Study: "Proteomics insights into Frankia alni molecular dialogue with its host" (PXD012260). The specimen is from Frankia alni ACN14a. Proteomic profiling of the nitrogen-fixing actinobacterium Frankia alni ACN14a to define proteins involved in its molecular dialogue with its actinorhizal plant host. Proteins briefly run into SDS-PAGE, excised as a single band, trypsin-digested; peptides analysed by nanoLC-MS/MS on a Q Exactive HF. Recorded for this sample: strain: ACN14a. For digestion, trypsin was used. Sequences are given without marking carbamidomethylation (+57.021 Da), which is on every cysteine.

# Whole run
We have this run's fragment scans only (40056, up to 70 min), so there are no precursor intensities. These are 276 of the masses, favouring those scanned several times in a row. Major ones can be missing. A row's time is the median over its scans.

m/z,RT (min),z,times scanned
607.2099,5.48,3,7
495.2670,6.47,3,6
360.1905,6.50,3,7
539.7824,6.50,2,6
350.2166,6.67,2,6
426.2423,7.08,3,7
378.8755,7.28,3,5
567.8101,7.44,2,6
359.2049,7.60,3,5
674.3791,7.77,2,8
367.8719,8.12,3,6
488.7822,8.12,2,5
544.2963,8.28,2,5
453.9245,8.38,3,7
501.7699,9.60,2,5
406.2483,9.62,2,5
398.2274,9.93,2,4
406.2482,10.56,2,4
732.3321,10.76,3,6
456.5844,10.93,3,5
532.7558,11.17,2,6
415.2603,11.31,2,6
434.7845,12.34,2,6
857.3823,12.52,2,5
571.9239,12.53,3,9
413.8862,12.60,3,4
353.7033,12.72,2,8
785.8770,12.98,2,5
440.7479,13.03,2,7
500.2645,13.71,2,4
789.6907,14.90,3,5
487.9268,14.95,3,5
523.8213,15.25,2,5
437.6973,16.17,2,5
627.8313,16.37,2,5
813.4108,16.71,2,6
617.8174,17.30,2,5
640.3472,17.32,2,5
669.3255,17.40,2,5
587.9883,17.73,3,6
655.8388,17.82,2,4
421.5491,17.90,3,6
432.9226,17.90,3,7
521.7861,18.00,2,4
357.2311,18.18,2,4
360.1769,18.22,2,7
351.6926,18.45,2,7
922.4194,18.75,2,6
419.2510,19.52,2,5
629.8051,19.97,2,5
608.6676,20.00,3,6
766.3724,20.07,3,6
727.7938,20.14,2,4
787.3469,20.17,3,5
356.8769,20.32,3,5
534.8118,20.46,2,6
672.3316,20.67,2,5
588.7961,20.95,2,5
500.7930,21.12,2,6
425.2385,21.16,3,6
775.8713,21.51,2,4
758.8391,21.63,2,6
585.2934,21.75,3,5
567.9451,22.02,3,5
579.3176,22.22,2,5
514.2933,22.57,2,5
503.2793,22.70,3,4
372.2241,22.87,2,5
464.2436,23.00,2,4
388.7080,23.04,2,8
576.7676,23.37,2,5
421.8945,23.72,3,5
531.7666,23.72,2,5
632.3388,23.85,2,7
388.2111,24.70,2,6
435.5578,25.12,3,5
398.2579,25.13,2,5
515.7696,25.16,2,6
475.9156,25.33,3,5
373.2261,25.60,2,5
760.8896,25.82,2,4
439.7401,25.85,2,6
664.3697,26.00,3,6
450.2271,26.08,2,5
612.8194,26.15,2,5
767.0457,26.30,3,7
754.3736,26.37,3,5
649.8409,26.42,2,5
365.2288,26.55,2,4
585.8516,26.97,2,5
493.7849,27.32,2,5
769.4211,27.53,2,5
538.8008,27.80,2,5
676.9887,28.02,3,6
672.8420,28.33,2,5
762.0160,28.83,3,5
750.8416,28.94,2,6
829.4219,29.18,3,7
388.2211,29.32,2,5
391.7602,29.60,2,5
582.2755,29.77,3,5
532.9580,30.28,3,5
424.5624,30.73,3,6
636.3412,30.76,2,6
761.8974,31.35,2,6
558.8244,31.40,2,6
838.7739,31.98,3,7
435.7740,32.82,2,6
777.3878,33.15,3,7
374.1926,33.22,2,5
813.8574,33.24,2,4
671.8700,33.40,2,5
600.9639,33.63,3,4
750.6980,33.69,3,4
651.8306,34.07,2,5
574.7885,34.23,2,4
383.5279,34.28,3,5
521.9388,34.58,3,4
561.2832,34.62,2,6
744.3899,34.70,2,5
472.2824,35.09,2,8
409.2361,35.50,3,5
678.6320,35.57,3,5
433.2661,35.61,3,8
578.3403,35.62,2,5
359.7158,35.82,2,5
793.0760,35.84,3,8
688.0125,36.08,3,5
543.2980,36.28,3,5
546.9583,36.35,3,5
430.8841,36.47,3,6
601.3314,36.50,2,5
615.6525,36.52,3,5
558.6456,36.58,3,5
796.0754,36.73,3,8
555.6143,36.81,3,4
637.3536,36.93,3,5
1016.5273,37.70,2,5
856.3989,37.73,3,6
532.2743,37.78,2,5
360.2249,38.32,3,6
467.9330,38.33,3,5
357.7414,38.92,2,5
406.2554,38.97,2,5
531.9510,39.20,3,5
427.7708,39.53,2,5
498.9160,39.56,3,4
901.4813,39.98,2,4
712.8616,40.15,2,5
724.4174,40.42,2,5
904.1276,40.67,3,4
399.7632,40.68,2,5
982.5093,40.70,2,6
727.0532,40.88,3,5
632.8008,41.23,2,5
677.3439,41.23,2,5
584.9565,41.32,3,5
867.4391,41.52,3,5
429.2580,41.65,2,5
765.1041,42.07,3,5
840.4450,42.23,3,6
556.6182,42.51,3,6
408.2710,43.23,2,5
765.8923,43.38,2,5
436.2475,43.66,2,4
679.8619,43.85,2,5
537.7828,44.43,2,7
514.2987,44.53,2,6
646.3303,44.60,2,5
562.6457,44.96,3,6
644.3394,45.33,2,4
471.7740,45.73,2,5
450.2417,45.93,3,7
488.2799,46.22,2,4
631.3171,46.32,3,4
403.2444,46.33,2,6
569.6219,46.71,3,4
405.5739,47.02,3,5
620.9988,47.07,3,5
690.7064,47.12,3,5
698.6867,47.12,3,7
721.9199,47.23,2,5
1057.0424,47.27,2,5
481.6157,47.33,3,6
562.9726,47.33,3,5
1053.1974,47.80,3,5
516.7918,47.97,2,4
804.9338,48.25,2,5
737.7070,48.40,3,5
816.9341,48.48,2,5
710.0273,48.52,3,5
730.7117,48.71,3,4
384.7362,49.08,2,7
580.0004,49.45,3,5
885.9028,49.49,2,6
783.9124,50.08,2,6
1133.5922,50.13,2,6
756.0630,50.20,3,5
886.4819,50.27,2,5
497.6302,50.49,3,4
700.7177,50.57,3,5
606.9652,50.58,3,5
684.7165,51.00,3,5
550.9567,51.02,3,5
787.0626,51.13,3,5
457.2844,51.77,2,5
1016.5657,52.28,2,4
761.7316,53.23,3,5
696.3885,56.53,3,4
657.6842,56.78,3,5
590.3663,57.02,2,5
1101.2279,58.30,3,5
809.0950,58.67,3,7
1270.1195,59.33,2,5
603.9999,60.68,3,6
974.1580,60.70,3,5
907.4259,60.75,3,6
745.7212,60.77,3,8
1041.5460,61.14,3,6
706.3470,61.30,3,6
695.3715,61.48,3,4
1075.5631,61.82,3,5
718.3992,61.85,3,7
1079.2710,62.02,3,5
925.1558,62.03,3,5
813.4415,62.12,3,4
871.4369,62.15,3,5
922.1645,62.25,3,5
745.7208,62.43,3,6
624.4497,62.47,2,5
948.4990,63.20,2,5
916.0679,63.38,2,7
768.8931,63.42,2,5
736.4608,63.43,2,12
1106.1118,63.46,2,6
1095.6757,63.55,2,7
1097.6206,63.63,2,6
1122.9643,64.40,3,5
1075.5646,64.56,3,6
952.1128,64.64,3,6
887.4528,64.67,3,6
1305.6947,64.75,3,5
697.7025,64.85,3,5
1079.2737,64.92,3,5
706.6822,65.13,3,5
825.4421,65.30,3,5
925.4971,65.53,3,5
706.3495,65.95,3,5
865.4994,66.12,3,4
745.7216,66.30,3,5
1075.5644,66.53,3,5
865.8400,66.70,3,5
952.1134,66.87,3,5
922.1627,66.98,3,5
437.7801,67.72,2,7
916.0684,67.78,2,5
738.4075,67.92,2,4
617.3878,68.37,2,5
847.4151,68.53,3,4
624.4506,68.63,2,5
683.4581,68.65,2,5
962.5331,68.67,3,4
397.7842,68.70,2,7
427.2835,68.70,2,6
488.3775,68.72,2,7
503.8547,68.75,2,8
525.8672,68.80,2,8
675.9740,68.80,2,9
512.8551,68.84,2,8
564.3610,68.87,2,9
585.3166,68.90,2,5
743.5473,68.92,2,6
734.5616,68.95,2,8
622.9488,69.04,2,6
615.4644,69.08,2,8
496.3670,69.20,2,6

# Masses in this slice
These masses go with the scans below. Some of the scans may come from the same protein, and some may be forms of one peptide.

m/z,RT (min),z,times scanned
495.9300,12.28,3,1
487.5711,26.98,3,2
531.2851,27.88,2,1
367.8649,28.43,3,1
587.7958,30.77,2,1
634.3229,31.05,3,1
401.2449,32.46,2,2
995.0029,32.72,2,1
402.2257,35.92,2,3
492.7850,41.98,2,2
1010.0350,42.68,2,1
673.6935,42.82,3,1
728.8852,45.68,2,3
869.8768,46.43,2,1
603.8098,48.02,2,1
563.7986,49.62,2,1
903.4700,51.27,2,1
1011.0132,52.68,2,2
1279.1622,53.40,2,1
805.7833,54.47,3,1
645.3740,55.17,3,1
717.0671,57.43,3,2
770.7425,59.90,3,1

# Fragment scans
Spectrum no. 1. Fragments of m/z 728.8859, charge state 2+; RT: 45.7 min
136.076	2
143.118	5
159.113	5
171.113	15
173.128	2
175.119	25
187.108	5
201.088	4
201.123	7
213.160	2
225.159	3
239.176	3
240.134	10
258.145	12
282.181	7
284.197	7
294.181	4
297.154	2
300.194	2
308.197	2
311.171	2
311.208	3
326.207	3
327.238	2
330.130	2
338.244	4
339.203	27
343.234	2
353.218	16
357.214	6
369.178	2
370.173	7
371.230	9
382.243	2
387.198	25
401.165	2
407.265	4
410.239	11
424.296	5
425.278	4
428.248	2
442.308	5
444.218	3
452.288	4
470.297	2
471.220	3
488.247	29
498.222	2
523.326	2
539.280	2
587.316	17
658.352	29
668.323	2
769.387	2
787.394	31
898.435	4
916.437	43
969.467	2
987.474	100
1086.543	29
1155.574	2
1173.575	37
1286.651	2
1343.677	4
Assignments: 175.119: y1, 387.198: y3, 488.247: y4, 587.316: y5, 658.352: y6, 787.394: y7, 916.437: y8, 987.474: y9, 1086.543: y10, 1173.575: y11, 1286.651: y12, 1343.677: y13, 171.113: b2, 284.197: b3, 371.230: b4, 470.297: b5, 370.173: y3-NH3, 471.220: y4-NH3, 769.387: y7-H2O, 898.435: y8-H2O, 969.467: y9-H2O, 1155.574: y11-H2O, 353.218: b4-H2O, 452.288: b5-H2O, 523.326: b6-H2O, 143.118: a2, 343.234: a4, 159.113: internal SV-CO, 173.128: internal LS-CO, 187.108: internal SV, 201.088: internal AE, 201.123: internal LS, 240.134: internal GLS-H2O, 258.145: internal GLS, 282.181: internal LSV-H2O, 300.194: internal LSV, 330.130: internal AEE, 357.214: internal GLSV, 401.165: internal AEEA
Ranked matches:
1. LGLSVAEEAVTPDR (99%)
Protein: Branched-chain amino acid aminotransferase (FRAAL4661, Q0RGT3)

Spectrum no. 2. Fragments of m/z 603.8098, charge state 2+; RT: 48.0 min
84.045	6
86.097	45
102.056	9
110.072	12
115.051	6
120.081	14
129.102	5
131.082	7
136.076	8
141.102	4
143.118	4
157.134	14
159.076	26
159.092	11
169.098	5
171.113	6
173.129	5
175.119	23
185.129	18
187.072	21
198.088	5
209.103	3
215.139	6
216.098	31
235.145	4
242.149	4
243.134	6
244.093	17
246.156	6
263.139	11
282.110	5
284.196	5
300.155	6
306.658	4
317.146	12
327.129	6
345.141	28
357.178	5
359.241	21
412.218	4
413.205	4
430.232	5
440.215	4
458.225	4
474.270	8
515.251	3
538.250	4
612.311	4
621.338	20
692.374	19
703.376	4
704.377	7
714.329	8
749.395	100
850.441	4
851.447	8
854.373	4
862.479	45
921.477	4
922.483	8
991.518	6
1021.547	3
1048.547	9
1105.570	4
Assignments: 175.119: y1, 246.156: y2, 359.241: y3, 474.270: y4, 621.338: y5, 692.374: y6, 749.395: y7, 862.479: y8, 991.518: y9, 1048.547: y10, 1105.570: y11, 159.076: b2, 216.098: b3, 345.141: b4, 458.225: b5, 515.251: b6, 198.088: b3-H2O, 327.129: b4-H2O, 440.215: b5-H2O, 131.082: a2, 317.146: a4, 430.232: a5, 115.051: internal GG, 143.118: internal LG-CO, 157.134: internal LA-CO, 171.113: internal LG, 185.129: internal LA, 187.072: internal GE, 215.139: internal EL-CO, 242.149: internal LGA, 243.134: internal EL, 244.093: internal GGE, 300.155: internal GEL, 357.178: internal GGEL, 84.045: imm(E-H2O), 86.097: imm(L/I), 102.056: imm(E), 120.081: imm(F)
Ranked matches:
1. TGGELGAFDLAR (99%)
Protein: Amidohydrolase (FRAAL0327, Q0RTU5)

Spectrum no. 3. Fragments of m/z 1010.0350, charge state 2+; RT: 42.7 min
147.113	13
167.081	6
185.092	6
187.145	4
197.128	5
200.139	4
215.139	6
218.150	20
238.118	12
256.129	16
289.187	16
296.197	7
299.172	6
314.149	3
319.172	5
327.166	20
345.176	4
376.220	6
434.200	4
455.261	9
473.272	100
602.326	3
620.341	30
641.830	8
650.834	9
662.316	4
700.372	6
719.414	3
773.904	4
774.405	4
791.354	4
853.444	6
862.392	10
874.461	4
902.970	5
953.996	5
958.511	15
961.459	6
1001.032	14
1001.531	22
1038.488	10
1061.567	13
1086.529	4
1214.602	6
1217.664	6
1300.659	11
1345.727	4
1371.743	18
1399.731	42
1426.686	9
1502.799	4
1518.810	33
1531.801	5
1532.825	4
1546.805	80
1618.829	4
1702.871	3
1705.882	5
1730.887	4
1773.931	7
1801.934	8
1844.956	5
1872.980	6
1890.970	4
Assignments: 147.113: y1, 218.150: y2, 289.187: y3, 376.220: y4, 473.272: y5, 620.341: y6, 719.414: y7, 1061.567: y11, 1217.664: y12, 1345.727: y13, 1531.801: y14, 1618.829: y15, 1705.882: y16, 853.444: y16^2, 902.970: y17^2, 215.139: b2, 958.511: b8, 1300.659: b12, 650.834: b12^2, 1399.731: b13, 700.372: b13^2, 1546.805: b14, 773.904: b14^2, 1730.887: b16, 1801.934: b17, 1872.980: b18, 200.139: y2-H2O, 455.261: y5-H2O, 602.326: y6-H2O, 197.128: b2-H2O, 296.197: b3-H2O, 641.830: b12-H2O^2, 187.145: a2, 1371.743: a13, 1518.810: a14, 1773.931: a17, 1844.956: a18, 1001.032: precursor-H2O^2, 1001.531: precursor-NH3^2, 167.081: internal PS-H2O, 185.092: internal PS, 238.118: internal PSA-H2O, 256.129: internal PSA, 327.166: internal PSAA, 345.176: internal SSAV, 774.405: b14^2 isotope
Ranked matches:
1. LTVSSWQRPSSAVFPSAAK (99%)
Protein: Branched-chain amino acid aminotransferase (FRAAL4661, Q0RGT3)

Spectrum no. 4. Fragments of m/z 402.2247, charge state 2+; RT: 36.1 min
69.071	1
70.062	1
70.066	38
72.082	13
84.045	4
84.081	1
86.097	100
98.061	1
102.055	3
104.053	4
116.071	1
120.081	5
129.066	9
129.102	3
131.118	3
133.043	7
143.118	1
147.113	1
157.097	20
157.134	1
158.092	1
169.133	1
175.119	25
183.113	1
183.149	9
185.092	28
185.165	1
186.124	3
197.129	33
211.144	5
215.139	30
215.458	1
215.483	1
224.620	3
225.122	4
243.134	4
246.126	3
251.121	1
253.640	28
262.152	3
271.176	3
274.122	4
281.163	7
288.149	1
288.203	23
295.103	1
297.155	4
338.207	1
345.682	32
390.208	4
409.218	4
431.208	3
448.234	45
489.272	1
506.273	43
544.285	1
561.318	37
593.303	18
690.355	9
Assignments: 175.119: y1, 262.152: y2, 409.218: y3, 506.273: y4, 253.640: y4^2, 593.303: y5, 297.155: y5^2, 690.355: y6, 345.682: y6^2, 211.144: b2, 158.092: y1-NH3, 288.149: y5-H2O^2, 183.149: a2, 157.097: internal PS-CO, 185.092: internal PS, 70.066: imm(P), 86.097: imm(L/I), 120.081: imm(F)
Ranked matches:
1. IPSPFSR (99%)
Protein: ATP-dependent DNA helicase II (FRAAL5353, Q0REW8)

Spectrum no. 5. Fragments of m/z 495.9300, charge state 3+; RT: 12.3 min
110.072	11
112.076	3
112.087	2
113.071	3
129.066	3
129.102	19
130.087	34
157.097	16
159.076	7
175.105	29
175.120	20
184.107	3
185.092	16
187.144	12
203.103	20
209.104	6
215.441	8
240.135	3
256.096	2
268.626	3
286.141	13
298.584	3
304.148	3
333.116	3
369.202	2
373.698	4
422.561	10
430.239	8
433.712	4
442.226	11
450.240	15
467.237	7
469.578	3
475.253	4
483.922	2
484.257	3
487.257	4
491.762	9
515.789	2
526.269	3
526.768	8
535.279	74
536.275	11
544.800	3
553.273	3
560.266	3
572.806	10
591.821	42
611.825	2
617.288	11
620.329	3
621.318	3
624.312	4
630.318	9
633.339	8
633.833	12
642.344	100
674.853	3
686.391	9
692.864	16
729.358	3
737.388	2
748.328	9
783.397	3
Assignments: 175.120: y1, 373.698: y6^2, 442.226: y7^2, 491.762: y8^2, 535.279: y9^2, 642.344: y11^2, 692.864: y12^2, 203.103: b2, 304.148: b3, 591.821: b11^2, 729.358: y6-NH3, 433.712: y7-NH3^2, 526.269: y9-H2O^2, 526.768: y9-NH3^2, 633.339: y11-H2O^2, 633.833: y11-NH3^2, 185.092: b2-H2O, 286.141: b3-H2O, 175.105: a2, 159.076: internal TG, 110.072: imm(H), 112.087: imm(R-NH3)
Ranked matches:
1. TTTLSVHTGRQER (99%)
Protein: Secondary thiamine-phosphate synthase enzyme (FRAAL5049, Q0RFQ2)

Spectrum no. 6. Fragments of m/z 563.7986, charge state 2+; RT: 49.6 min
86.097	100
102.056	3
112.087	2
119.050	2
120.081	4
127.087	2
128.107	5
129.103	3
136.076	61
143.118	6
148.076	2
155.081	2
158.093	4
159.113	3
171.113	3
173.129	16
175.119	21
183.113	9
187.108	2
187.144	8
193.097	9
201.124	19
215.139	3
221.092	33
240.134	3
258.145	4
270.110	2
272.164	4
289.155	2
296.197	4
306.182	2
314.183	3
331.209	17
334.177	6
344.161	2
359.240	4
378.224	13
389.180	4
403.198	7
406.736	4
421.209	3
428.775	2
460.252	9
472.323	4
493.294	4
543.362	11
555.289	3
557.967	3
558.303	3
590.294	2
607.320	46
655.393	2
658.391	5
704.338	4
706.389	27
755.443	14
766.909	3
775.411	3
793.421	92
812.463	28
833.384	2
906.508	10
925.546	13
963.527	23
Assignments: 175.119: y1, 331.209: y3, 460.252: y4, 607.320: y5, 706.389: y6, 793.421: y7, 906.508: y8, 963.527: y9, 221.092: b2, 334.177: b3, 421.209: b4, 158.093: y1-NH3, 314.183: y3-NH3, 590.294: y5-NH3, 775.411: y7-H2O, 403.198: b4-H2O, 193.097: a2, 306.182: a3, 555.289: precursor-NH3^2, 143.118: internal GI-CO, 159.113: internal SV-CO, 171.113: internal GI, 187.108: internal SV, 240.134: internal GIS-H2O, 258.145: internal GIS, 86.097: imm(L/I), 102.056: imm(E), 112.087: imm(R-NH3), 120.081: imm(F), 136.076: imm(Y)
Ranked matches:
1. YGISVFEGVR (99%)
Protein: Branched-chain amino acid aminotransferase (FRAAL4661, Q0RGT3)
Likely co-fragmented peptide: VTLGPDALALR (2+), giving 201.124: b2, 359.240: y3, 472.323: y4, 543.362: y5, 658.391: y6, 755.443: y7, 812.463: y8, 925.546: y9

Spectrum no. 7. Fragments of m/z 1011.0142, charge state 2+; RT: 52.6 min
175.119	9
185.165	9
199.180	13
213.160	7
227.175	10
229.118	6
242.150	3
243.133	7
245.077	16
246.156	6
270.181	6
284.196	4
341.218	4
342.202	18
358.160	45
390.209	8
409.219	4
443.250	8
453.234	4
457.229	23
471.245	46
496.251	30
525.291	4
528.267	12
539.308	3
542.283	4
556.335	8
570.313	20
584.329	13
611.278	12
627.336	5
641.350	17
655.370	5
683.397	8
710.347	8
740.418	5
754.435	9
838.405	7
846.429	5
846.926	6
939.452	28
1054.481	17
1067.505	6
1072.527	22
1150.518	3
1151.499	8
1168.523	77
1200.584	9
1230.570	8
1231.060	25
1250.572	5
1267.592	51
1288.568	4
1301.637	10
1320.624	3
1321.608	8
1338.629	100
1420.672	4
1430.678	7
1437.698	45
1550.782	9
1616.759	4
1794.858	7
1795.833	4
Assignments: 175.119: y1, 246.156: y2, 409.219: y3, 496.251: y4, 611.278: y5, 710.347: y6, 838.405: y7, 939.452: y8, 1054.481: y9, 1168.523: y10, 1267.592: y11, 1338.629: y12, 1437.698: y13, 1550.782: y14, 1794.858: y16, 227.175: b2, 342.202: b3, 471.245: b4, 584.329: b5, 683.397: b6, 754.435: b7, 1150.518: y10-H2O, 1151.499: y10-NH3, 1250.572: y11-NH3, 1320.624: y12-H2O, 1321.608: y12-NH3, 1420.672: y13-NH3, 453.234: b4-H2O, 199.180: a2, 443.250: a4, 556.335: a5, 185.165: internal LV-CO, 213.160: internal LV, 229.118: internal ID, 243.133: internal EL, 245.077: internal DE, 270.181: internal VAV, 284.196: internal LVA, 358.160: internal IDE, 457.229: internal DELV
Ranked matches:
1. IIDELVAVNDTQVDSYAR (99%)
Protein: Branched-chain amino acid aminotransferase (FRAAL4661, Q0RGT3)

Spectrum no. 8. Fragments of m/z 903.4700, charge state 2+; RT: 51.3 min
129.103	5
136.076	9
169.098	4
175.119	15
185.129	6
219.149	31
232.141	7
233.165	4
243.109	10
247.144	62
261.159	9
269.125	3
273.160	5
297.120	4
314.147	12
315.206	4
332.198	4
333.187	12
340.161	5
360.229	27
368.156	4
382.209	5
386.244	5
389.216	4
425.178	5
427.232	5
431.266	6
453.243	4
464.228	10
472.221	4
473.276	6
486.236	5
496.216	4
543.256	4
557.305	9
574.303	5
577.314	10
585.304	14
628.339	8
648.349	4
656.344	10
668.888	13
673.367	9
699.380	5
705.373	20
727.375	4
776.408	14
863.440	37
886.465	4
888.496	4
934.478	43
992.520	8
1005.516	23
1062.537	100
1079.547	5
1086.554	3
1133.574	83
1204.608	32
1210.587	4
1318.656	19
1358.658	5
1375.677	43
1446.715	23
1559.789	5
Assignments: 175.119: y1, 232.141: y2, 333.187: y3, 464.228: y4, 577.314: y5, 648.349: y6, 705.373: y7, 776.408: y8, 863.440: y9, 934.478: y10, 1005.516: y11, 1062.537: y12, 1133.574: y13, 1204.608: y14, 1318.656: y15, 1375.677: y16, 1446.715: y17, 1559.789: y18, 247.144: b2, 360.229: b3, 431.266: b4, 673.367: b7, 1358.658: y16-NH3, 585.304: b6-NH3, 656.344: b7-NH3, 727.375: b8-NH3, 219.149: a2, 185.129: internal LA, 233.165: internal FL-CO, 243.109: internal AGN, 261.159: internal FL, 314.147: internal AGNA, 332.198: internal FLA, 389.216: internal FLAG
Ranked matches:
1. VFLAGNAAGAASAGALMTGR (99%)
Protein: Glycosyl transferase (FRAAL6263, Q0RCD9)

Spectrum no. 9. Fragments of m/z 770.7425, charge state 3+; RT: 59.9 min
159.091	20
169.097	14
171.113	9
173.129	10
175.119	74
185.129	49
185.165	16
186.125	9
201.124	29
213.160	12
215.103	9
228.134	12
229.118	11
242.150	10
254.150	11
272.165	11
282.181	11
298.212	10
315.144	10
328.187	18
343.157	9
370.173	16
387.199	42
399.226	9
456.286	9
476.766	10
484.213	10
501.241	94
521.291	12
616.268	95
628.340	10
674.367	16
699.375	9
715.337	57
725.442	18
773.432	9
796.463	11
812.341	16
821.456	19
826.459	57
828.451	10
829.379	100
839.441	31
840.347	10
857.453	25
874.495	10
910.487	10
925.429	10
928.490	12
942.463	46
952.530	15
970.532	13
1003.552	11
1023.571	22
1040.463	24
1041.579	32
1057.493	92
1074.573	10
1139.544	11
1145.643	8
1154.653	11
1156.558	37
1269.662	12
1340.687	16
Assignments: 175.119: y1, 387.199: y3, 501.241: y4, 616.268: y5, 715.337: y6, 829.379: y7, 942.463: y8, 1057.493: y9, 1156.558: y10, 1340.687: y12, 185.129: b2, 298.212: b3, 456.286: b5, 857.453: b8, 970.532: b9, 1041.579: b10, 1154.653: b11, 370.173: y3-NH3, 484.213: y4-NH3, 925.429: y8-NH3, 1040.463: y9-NH3, 1139.544: y10-NH3, 839.441: b8-H2O, 952.530: b9-H2O, 1023.571: b10-H2O, 171.113: internal LG, 173.129: internal SI-CO, 185.165: internal LV-CO, 201.124: internal SI, 213.160: internal LV, 215.103: internal VD, 228.134: internal LN, 229.118: internal DL, 242.150: internal ALG, 315.144: internal WQ, 328.187: internal LVD, 399.226: internal ALVD, 159.091: imm(W)
Ranked matches:
1. LALGTWQSIALVDLNVDNPDR (99%)
Protein: Secondary thiamine-phosphate synthase enzyme (FRAAL5049, Q0RFQ2)

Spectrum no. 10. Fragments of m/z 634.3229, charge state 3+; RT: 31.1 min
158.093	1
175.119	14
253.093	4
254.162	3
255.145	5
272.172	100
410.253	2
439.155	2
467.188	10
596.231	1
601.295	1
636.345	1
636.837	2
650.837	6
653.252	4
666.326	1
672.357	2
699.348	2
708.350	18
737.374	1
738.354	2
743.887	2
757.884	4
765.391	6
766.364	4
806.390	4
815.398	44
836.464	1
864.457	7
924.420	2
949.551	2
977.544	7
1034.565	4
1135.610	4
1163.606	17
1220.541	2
Assignments: 175.119: y1, 272.172: y2, 601.295: y5, 738.354: y6, 924.420: y8, 410.253: b4, 636.345: b6, 765.391: b7, 864.457: b8, 977.544: b9, 1034.565: b10, 1163.606: b11, 650.837: b12^2, 708.350: b13^2, 757.884: b14^2, 815.398: b15^2, 158.093: y1-NH3, 254.162: y2-H2O, 255.145: y2-NH3, 699.348: b13-H2O^2, 806.390: b15-H2O^2, 836.464: a8, 949.551: a9, 1135.610: a11, 253.093: internal HD, 439.155: internal GEHD, 467.188: internal HDVD
Ranked matches:
1. VGPRPEEVLGEHDVDPR (99%)
Protein: Amidohydrolase (FRAAL0327, Q0RTU5)

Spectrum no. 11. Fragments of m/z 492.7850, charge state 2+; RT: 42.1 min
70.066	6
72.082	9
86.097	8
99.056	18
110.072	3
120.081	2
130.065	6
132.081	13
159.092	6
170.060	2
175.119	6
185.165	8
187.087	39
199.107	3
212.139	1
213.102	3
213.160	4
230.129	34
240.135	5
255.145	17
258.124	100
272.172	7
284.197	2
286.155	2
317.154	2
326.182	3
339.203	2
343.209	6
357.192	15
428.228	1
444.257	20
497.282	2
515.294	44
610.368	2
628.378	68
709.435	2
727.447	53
Assignments: 175.119: y1, 272.172: y2, 343.209: y3, 444.257: y4, 515.294: y5, 628.378: y6, 727.447: y7, 258.124: b2, 357.192: b3, 255.145: y2-NH3, 326.182: y3-NH3, 497.282: y5-H2O, 610.368: y6-H2O, 709.435: y7-H2O, 230.129: a2, 185.165: internal VL-CO, 213.160: internal VL, 284.197: internal VLA, 286.155: internal WV, 70.066: imm(P), 72.082: imm(V), 86.097: imm(L/I), 159.092: imm(W)
Ranked matches:
1. AWVLATAPR (99%)
Protein: Branched-chain amino acid aminotransferase (FRAAL4661, Q0RGT3)

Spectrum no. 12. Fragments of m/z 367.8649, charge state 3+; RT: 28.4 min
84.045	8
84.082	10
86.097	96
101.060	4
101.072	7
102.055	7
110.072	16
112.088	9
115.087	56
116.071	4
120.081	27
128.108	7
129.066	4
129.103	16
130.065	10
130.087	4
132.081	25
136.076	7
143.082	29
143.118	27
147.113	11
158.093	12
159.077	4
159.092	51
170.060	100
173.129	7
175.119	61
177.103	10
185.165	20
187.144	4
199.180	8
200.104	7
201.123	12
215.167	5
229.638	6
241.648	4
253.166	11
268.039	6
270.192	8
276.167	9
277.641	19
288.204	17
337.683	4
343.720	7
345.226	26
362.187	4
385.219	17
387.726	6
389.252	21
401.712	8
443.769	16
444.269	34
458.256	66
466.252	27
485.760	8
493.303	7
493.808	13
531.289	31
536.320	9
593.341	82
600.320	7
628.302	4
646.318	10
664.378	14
Assignments: 175.119: y1, 288.204: y2, 345.226: y3, 531.289: y5, 646.318: y6, 401.712: y7^2, 458.256: y8^2, 158.093: y1-NH3, 270.192: y2-H2O, 628.302: y6-H2O, 277.641: b4-NH3^2, 362.187: precursor-NH3^3, 385.219: internal LRD, 84.045: imm(E-H2O), 86.097: imm(L/I), 102.055: imm(E), 112.088: imm(R-NH3), 159.092: imm(W)
Ranked matches:
1. WLRDGEGLR (99%)
Protein: Branched-chain amino acid aminotransferase (FRAAL4661, Q0RGT3)

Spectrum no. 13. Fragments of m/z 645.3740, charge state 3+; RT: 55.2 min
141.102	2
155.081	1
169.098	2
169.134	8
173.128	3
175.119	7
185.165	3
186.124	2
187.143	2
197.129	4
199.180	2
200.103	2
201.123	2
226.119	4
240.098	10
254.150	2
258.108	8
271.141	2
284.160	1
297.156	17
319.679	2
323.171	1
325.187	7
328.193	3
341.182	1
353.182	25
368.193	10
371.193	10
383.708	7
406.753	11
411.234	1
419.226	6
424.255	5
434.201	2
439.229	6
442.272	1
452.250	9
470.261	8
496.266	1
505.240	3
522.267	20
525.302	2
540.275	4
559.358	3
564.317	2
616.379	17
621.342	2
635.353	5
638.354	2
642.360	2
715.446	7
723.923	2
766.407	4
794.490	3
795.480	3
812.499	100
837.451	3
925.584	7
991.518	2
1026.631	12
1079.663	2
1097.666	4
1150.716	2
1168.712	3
Assignments: 175.119: y1, 559.358: y5, 616.379: y6, 715.446: y7, 812.499: y8, 406.753: y8^2, 925.584: y9, 1026.631: y10, 1097.666: y11, 1168.712: y12, 258.108: b2, 371.193: b3, 470.261: b4, 638.354: b6, 766.407: b7, 837.451: b8, 794.490: y8-H2O, 1079.663: y11-H2O, 723.923: y15-H2O^2, 240.098: b2-H2O, 353.182: b3-H2O, 452.250: b4-H2O, 991.518: b10-H2O, 141.102: internal PA-CO, 169.098: internal PA, 169.134: internal VP-CO, 173.128: internal SI-CO, 197.129: internal VP, 200.103: internal AQ, 201.123: internal SI, 254.150: internal PVG, 271.141: internal AQA, 297.156: internal PAQ, 341.182: internal PVGS, 368.193: internal PAQA, 439.229: internal PAQAA, 525.302: internal PVGSIA, 540.275: internal PAQAAT
Ranked matches:
1. EQLVPAQAATLPVGSIALR (99%)
Protein: Branched-chain amino acid aminotransferase (FRAAL4661, Q0RGT3)

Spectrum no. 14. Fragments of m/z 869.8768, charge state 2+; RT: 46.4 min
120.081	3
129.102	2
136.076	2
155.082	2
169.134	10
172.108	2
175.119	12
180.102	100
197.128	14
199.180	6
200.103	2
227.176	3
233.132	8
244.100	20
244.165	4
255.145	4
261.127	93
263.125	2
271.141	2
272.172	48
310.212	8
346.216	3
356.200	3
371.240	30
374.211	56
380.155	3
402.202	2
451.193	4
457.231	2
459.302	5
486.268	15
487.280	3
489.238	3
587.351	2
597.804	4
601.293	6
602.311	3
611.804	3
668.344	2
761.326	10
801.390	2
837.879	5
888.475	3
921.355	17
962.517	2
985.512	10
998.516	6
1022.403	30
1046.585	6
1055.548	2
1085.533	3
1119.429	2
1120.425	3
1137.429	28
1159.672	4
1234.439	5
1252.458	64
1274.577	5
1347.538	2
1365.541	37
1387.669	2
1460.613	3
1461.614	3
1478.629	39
Assignments: 175.119: y1, 272.172: y2, 371.240: y3, 486.268: y4, 601.293: y5, 761.326: y6, 921.355: y7, 1022.403: y8, 1137.429: y9, 1252.458: y10, 1365.541: y11, 1478.629: y12, 261.127: b2, 374.211: b3, 255.145: y2-NH3, 1119.429: y9-H2O, 1234.439: y10-H2O, 1347.538: y11-H2O, 1460.613: y12-H2O, 197.128: b2-CH4SO, 310.212: b3-CH4SO, 356.200: b3-H2O, 233.132: a2, 346.216: a3, 837.879: precursor-CH4SO^2, 199.180: internal LL-CO, 227.176: internal LL, 457.231: internal LLDD, 489.238: internal M(+15.99)LLD, 1120.425: y9-H2O isotope, 1461.614: y12-H2O isotope
Ranked matches:
1. LM(+15.99)LLDDTCCDDVPR (99%)
Protein: Branched-chain amino acid aminotransferase (FRAAL4661, Q0RGT3)

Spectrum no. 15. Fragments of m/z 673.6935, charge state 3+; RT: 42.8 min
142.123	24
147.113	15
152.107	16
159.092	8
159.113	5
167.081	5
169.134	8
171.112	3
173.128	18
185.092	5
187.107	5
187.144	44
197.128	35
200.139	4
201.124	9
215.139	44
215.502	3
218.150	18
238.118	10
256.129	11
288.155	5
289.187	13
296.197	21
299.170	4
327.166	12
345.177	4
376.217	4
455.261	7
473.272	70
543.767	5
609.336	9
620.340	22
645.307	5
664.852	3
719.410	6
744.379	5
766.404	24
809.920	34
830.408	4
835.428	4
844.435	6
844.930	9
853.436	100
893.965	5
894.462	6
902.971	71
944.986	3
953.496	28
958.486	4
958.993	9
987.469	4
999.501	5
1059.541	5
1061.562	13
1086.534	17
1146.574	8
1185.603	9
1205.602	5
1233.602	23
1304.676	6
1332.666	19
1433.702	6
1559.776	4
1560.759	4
Same neutral mass as scan 3, at another charge and at about the same time. The peaks in common include scan 3's y3, y4, y5, y6, y7, y11, y16^2 and y17^2.
Assignments: 147.113: y1, 218.150: y2, 289.187: y3, 376.217: y4, 473.272: y5, 620.340: y6, 719.410: y7, 1061.562: y11, 609.336: y12^2, 766.404: y14^2, 809.920: y15^2, 853.436: y16^2, 902.971: y17^2, 953.496: y18^2, 215.139: b2, 200.139: y2-H2O, 201.124: y2-NH3, 455.261: y5-H2O, 664.852: y13-NH3^2, 844.435: y16-H2O^2, 844.930: y16-NH3^2, 893.965: y17-H2O^2, 894.462: y17-NH3^2, 944.986: y18-NH3^2, 197.128: b2-H2O, 296.197: b3-H2O, 187.144: a2, 159.113: internal VS-CO, 167.081: internal PS-H2O, 171.112: internal AV, 185.092: internal PS, 187.107: internal VS, 238.118: internal PSA-H2O, 256.129: internal PSA, 288.155: internal TVS, 327.166: internal PSAA, 345.177: internal SSAV, 159.092: imm(W)
Ranked matches:
1. LTVSSWQRPSSAVFPSAAK (99%)
Protein: Branched-chain amino acid aminotransferase (FRAAL4661, Q0RGT3)

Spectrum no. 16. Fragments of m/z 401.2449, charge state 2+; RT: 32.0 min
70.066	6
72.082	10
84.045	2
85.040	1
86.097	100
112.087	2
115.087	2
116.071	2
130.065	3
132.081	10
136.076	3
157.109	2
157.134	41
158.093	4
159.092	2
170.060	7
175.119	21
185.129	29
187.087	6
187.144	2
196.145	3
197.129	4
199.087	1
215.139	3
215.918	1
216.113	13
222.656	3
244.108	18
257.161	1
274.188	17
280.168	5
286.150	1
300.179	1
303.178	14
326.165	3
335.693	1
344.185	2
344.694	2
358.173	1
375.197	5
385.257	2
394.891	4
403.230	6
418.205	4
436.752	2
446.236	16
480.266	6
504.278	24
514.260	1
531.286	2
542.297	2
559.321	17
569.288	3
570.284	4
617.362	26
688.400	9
Assignments: 175.119: y1, 274.188: y2, 403.230: y3, 504.278: y4, 617.362: y5, 688.400: y6, 185.129: b2, 157.109: y1-H2O, 158.093: y1-NH3, 257.161: y2-NH3, 300.179: y5-H2O^2, 157.134: a2, 187.144: internal LT-CO, 197.129: internal LT-H2O, 215.139: internal LT, 72.082: imm(V), 84.045: imm(E-H2O), 86.097: imm(L/I), 112.087: imm(R-NH3)
Ranked matches:
1. LALTEVR (99%)
Protein: Amidohydrolase (FRAAL0327, Q0RTU5)

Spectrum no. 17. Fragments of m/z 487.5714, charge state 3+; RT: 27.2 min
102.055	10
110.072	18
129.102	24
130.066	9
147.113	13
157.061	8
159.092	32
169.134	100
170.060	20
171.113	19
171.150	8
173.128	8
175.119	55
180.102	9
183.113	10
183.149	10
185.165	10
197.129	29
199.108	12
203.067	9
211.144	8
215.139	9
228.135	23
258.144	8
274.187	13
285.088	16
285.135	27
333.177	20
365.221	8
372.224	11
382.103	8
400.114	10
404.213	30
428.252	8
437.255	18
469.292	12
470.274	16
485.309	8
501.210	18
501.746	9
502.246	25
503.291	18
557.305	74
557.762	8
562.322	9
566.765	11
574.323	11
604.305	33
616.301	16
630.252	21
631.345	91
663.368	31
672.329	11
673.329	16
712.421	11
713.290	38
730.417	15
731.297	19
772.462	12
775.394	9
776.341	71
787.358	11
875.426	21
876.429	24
Assignments: 147.113: y1, 333.177: y3, 404.213: y4, 503.291: y5, 574.323: y6, 631.345: y7, 730.417: y8, 285.135: b2, 501.210: b4, 630.252: b5, 731.297: b6, 129.102: y1-H2O, 258.144: y2-H2O, 130.066: y2-NH3^2, 713.290: b6-H2O, 228.135: internal VGA, 102.055: imm(E), 110.072: imm(H)
Ranked matches:
1. HFTDETVGAVAGEK (99%)
Protein: Glycosyl transferase (FRAAL6263, Q0RCD9)

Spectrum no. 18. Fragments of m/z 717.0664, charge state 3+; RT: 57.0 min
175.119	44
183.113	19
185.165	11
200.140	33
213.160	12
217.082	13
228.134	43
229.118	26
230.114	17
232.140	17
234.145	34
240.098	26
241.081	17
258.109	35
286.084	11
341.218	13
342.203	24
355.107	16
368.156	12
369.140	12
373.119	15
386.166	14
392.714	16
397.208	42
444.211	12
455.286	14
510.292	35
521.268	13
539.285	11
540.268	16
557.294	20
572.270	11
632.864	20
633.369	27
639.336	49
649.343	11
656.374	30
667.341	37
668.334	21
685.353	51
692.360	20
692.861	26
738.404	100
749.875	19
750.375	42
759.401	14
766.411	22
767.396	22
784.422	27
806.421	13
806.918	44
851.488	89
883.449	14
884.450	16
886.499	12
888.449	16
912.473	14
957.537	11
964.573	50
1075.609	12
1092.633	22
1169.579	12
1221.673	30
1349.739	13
Assignments: 175.119: y1, 232.140: y2, 656.374: y6, 632.864: y12^2, 883.449: b8, 539.285: b10^2, 633.369: y12^2 isotope, 884.450: b8 isotope
Ranked matches:
1. SHVMPAFIPPTLTVPVLDGR picked at isotope +2 (20%)
2. AAGGVHAQVRIEGREAIVTGR picked at isotope +2 (20%)
Protein: Secondary thiamine-phosphate synthase enzyme (FRAAL5049, Q0RFQ2), if the peptide is right

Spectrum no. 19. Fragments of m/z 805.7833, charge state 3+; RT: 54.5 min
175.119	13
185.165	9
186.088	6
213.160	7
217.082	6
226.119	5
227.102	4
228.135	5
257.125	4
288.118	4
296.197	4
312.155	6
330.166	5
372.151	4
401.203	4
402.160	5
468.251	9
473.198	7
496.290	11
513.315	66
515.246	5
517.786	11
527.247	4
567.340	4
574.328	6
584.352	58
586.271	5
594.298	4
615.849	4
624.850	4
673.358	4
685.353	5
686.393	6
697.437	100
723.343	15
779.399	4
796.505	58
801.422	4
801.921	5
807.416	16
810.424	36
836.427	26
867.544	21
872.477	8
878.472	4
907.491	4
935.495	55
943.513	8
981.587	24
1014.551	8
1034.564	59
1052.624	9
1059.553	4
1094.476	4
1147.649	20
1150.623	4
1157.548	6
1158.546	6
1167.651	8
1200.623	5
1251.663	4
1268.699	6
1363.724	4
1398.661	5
Assignments: 175.119: y1, 513.315: y5, 584.352: y6, 697.437: y7, 796.505: y8, 867.544: y9, 981.587: y10, 1052.624: y11, 1167.651: y12, 1268.699: y13, 228.135: b3, 594.298: b7, 723.343: b8, 836.427: b9, 935.495: b10, 468.251: b10^2, 1034.564: b11, 517.786: b11^2, 1147.649: b12, 574.328: b12^2, 624.850: b13^2, 1363.724: b14, 810.424: b17^2, 496.290: y5-NH3, 1150.623: y12-NH3, 1251.663: y13-NH3, 615.849: b13-H2O^2, 673.358: b14-H2O^2, 801.422: b17-H2O^2, 907.491: b19-H2O^2, 943.513: b20-NH3^2, 185.165: internal IV-CO, 186.088: internal AN, 213.160: internal IV, 217.082: internal TD, 226.119: internal APG, 257.125: internal ANA, 288.118: internal TDA, 312.155: internal LTD-H2O, 330.166: internal LTD, 372.151: internal DANA, 401.203: internal LTDA, 402.160: internal TDAN, 801.921: b17-H2O^2 isotope
Ranked matches:
1. GVAAASHEIVVLTDANAVLAPGALR (99%)
Protein: Glycosyl transferase (FRAAL6263, Q0RCD9)

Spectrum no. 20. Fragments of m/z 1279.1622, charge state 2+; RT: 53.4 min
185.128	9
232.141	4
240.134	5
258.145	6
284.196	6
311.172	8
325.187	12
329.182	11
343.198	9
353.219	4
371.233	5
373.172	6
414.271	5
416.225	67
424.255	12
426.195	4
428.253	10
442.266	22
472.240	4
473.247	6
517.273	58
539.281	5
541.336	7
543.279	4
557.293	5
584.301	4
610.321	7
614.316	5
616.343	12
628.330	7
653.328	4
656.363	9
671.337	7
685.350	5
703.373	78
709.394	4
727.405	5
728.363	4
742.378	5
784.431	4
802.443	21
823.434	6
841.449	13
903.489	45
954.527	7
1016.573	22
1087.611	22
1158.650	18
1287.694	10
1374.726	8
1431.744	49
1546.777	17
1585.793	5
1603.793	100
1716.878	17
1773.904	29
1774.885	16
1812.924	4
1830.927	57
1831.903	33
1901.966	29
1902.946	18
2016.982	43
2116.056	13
Assignments: 232.141: y2, 416.225: y4, 517.273: y5, 616.343: y6, 703.373: y7, 802.443: y8, 903.489: y9, 1016.573: y10, 1087.611: y11, 1158.650: y12, 1287.694: y13, 1374.726: y14, 1431.744: y15, 1546.777: y16, 1603.793: y17, 1716.878: y18, 1773.904: y19, 1830.927: y20, 1901.966: y21, 2016.982: y22, 2116.056: y23, 185.128: b2, 284.196: b3, 371.233: b4, 442.266: b5, 541.336: b6, 656.363: b7, 727.405: b8, 841.449: b10, 954.527: b11, 1585.793: y17-H2O, 1812.924: y20-H2O, 353.219: b4-H2O, 424.255: b5-H2O, 709.394: b8-H2O, 823.434: b10-H2O, 414.271: a5, 240.134: internal AVS-H2O, 258.145: internal AVS, 329.182: internal AVSA, 373.172: internal SAVD
Ranked matches:
1. IAVSAVDAGGIGDGSEAALTVSVTPSGR (99%)
Protein: Branched-chain amino acid aminotransferase (FRAAL4661, Q0RGT3)

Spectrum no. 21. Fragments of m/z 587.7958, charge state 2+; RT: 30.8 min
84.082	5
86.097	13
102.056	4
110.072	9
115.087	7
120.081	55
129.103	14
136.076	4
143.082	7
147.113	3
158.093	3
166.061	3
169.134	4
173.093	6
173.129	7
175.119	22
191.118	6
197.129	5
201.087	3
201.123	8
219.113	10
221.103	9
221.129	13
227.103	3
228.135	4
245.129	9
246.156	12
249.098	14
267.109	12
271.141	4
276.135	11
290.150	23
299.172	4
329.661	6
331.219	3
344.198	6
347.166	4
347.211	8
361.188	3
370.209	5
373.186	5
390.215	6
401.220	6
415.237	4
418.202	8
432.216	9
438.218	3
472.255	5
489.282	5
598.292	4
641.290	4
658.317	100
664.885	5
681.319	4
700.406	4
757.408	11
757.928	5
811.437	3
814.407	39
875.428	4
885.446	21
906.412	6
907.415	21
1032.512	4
Assignments: 175.119: y1, 246.156: y2, 432.216: y4, 658.317: y6, 329.661: y6^2, 814.407: y8, 885.446: y9, 1032.512: y10, 143.082: b2, 290.150: b3, 361.188: b4, 158.093: y1-NH3, 641.290: y6-NH3, 115.087: a2, 169.134: internal VP-CO, 173.093: internal EA-CO, 191.118: internal AF-CO, 197.129: internal VP, 201.087: internal EA, 219.113: internal AF, 227.103: internal PE, 228.135: internal AGV, 276.135: internal FAG, 102.056: imm(E), 120.081: imm(F)
Ranked matches:
1. AAFAGVPEGEAR (99%)
Protein: Amidohydrolase (FRAAL0327, Q0RTU5)

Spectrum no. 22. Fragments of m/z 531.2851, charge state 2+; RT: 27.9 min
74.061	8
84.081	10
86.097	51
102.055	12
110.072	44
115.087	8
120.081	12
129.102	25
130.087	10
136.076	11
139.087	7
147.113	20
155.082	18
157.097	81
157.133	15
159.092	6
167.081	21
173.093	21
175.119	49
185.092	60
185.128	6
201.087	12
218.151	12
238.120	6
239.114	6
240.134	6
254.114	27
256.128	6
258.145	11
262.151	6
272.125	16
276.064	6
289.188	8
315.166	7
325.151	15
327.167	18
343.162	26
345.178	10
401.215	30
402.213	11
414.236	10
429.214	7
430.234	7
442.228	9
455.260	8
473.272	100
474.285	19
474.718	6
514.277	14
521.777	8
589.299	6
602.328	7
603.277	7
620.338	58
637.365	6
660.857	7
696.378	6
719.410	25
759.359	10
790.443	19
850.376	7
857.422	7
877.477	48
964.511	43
Relative to scan 3, the neutral mass is about 957.50 Da lighter. Recurring here: scan 3's y1, y2, y3, y5, y6 and y7. Moved by the same mass: scan 3's b12 to 343.162 (b4 here), b13 to 442.228 (b5 here), b14 to 589.299 (b6 here).
Assignments: 147.113: y1, 218.151: y2, 289.188: y3, 473.272: y5, 620.338: y6, 719.410: y7, 790.443: y8, 877.477: y9, 964.511: y10, 185.092: b2, 272.125: b3, 343.162: b4, 442.228: b5, 589.299: b6, 129.102: y1-H2O, 130.087: y1-NH3, 455.260: y5-H2O, 602.328: y6-H2O, 430.234: y9-H2O^2, 167.081: b2-H2O, 254.114: b3-H2O, 325.151: b4-H2O, 157.097: a2, 315.166: a4, 414.236: a5, 238.120: internal PSA-H2O, 240.134: internal SAV-H2O, 256.128: internal PSA, 258.145: internal SAV, 327.167: internal PSAA, 345.178: internal SSAV, 84.081: imm(K-NH3), 120.081: imm(F)
Ranked matches:
1. PSSAVFPSAAK (99%)
Protein: Branched-chain amino acid aminotransferase (FRAAL4661, Q0RGT3)

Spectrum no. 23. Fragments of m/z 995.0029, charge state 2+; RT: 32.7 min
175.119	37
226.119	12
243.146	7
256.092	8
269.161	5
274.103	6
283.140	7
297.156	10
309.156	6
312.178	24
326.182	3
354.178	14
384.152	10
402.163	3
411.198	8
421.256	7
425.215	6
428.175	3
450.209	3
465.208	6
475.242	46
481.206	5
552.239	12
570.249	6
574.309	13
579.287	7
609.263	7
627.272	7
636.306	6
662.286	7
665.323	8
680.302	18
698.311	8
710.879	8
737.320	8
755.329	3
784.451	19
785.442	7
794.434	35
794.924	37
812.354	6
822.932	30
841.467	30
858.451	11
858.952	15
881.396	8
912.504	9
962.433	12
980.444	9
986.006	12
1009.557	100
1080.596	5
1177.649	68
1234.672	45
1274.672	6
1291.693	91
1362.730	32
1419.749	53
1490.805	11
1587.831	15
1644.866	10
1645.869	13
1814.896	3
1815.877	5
Assignments: 175.119: y1, 312.178: y2, 475.242: y3, 574.309: y4, 784.451: y6, 841.467: y7, 912.504: y8, 1009.557: y9, 1080.596: y10, 1177.649: y11, 1234.672: y12, 1291.693: y13, 1362.730: y14, 1419.749: y15, 1587.831: y17, 1644.866: y18, 822.932: y18^2, 858.451: y19^2, 274.103: b3, 402.163: b5, 570.249: b7, 627.272: b8, 698.311: b9, 755.329: b10, 812.354: b11, 980.444: b13, 1814.896: b21, 1274.672: y13-NH3, 256.092: b3-H2O, 384.152: b5-H2O, 481.206: b6-H2O, 552.239: b7-H2O, 609.263: b8-H2O, 680.302: b9-H2O, 737.320: b10-H2O, 962.433: b13-H2O, 986.006: precursor-H2O^2, 226.119: internal AGP, 283.140: internal GPAG, 297.156: internal AGPA, 354.178: internal PAGAG, 411.198: internal PAGAGG, 858.952: y19^2 isotope, 1645.869: y18 isotope
Ranked matches:
1. GSEAGPAGAGGPAPAGPLVYHR (99%)
Protein: Branched-chain amino acid aminotransferase (FRAAL4661, Q0RGT3)

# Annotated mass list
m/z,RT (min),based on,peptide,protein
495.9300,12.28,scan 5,TTTLSVHTGRQER,Secondary thiamine-phosphate synthase enzyme (Q0RFQ2)
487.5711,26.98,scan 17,HFTDETVGAVAGEK,Glycosyl transferase (Q0RCD9)
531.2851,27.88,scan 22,PSSAVFPSAAK,Branched-chain amino acid aminotransferase (Q0RGT3)
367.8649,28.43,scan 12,WLRDGEGLR,Branched-chain amino acid aminotransferase (Q0RGT3)
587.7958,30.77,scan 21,AAFAGVPEGEAR,Amidohydrolase (Q0RTU5)
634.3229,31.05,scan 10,VGPRPEEVLGEHDVDPR,Amidohydrolase (Q0RTU5)
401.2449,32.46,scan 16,LALTEVR,Amidohydrolase (Q0RTU5)
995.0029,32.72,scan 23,GSEAGPAGAGGPAPAGPLVYHR,Branched-chain amino acid aminotransferase (Q0RGT3)
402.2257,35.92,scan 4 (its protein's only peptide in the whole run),IPSPFSR,ATP-dependent DNA helicase II (Q0REW8) (rests on one peptide)
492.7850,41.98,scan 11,AWVLATAPR,Branched-chain amino acid aminotransferase (Q0RGT3)
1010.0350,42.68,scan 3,LTVSSWQRPSSAVFPSAAK,Branched-chain amino acid aminotransferase (Q0RGT3)
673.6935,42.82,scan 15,LTVSSWQRPSSAVFPSAAK,Branched-chain amino acid aminotransferase (Q0RGT3)
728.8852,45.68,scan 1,LGLSVAEEAVTPDR,Branched-chain amino acid aminotransferase (Q0RGT3)
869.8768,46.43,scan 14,LM(+15.99)LLDDTCCDDVPR,Branched-chain amino acid aminotransferase (Q0RGT3)
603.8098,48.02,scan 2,TGGELGAFDLAR,Amidohydrolase (Q0RTU5)
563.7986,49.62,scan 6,YGISVFEGVR,Branched-chain amino acid aminotransferase (Q0RGT3)
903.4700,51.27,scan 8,VFLAGNAAGAASAGALMTGR,Glycosyl transferase (Q0RCD9)
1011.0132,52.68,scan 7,IIDELVAVNDTQVDSYAR,Branched-chain amino acid aminotransferase (Q0RGT3)
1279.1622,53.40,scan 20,IAVSAVDAGGIGDGSEAALTVSVTPSGR,Branched-chain amino acid aminotransferase (Q0RGT3)
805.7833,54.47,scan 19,GVAAASHEIVVLTDANAVLAPGALR,Glycosyl transferase (Q0RCD9)
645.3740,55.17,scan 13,EQLVPAQAATLPVGSIALR,Branched-chain amino acid aminotransferase (Q0RGT3)
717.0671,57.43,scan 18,SHVMPAFIPPTLTVPVLDGR picked at isotope +2 (only a guess),"Secondary thiamine-phosphate synthase enzyme (Q0RFQ2), if the peptide is right"
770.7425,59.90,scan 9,LALGTWQSIALVDLNVDNPDR,Secondary thiamine-phosphate synthase enzyme (Q0RFQ2)

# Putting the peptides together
- Scans 1, 3, 6, 7, 11, 12, 13, 14, 15, 20, 22 and 23: 11 peptides of Branched-chain amino acid aminotransferase (FRAAL4661, Q0RGT3). These scans cover residues 2-52, 81-140, 143-170 and 234-256 of its 342 residues.
- Scans 2, 10, 16 and 21: 4 peptides of Amidohydrolase (FRAAL0327, Q0RTU5). These scans cover residues 72-83, 284-290, 369-380 and 405-421 of its 459 residues.
- Scans 5 and 9: 2 peptides of Secondary thiamine-phosphate synthase enzyme (FRAAL5049, Q0RFQ2). These scans cover residues 7-19 and 109-129 of its 138 residues. Scan 18 may belong here too.
- Scans 8, 17 and 19: 3 peptides of Glycosyl transferase (FRAAL6263, Q0RCD9). These scans cover residues 119-143, 148-161 and 316-335 of its 415 residues.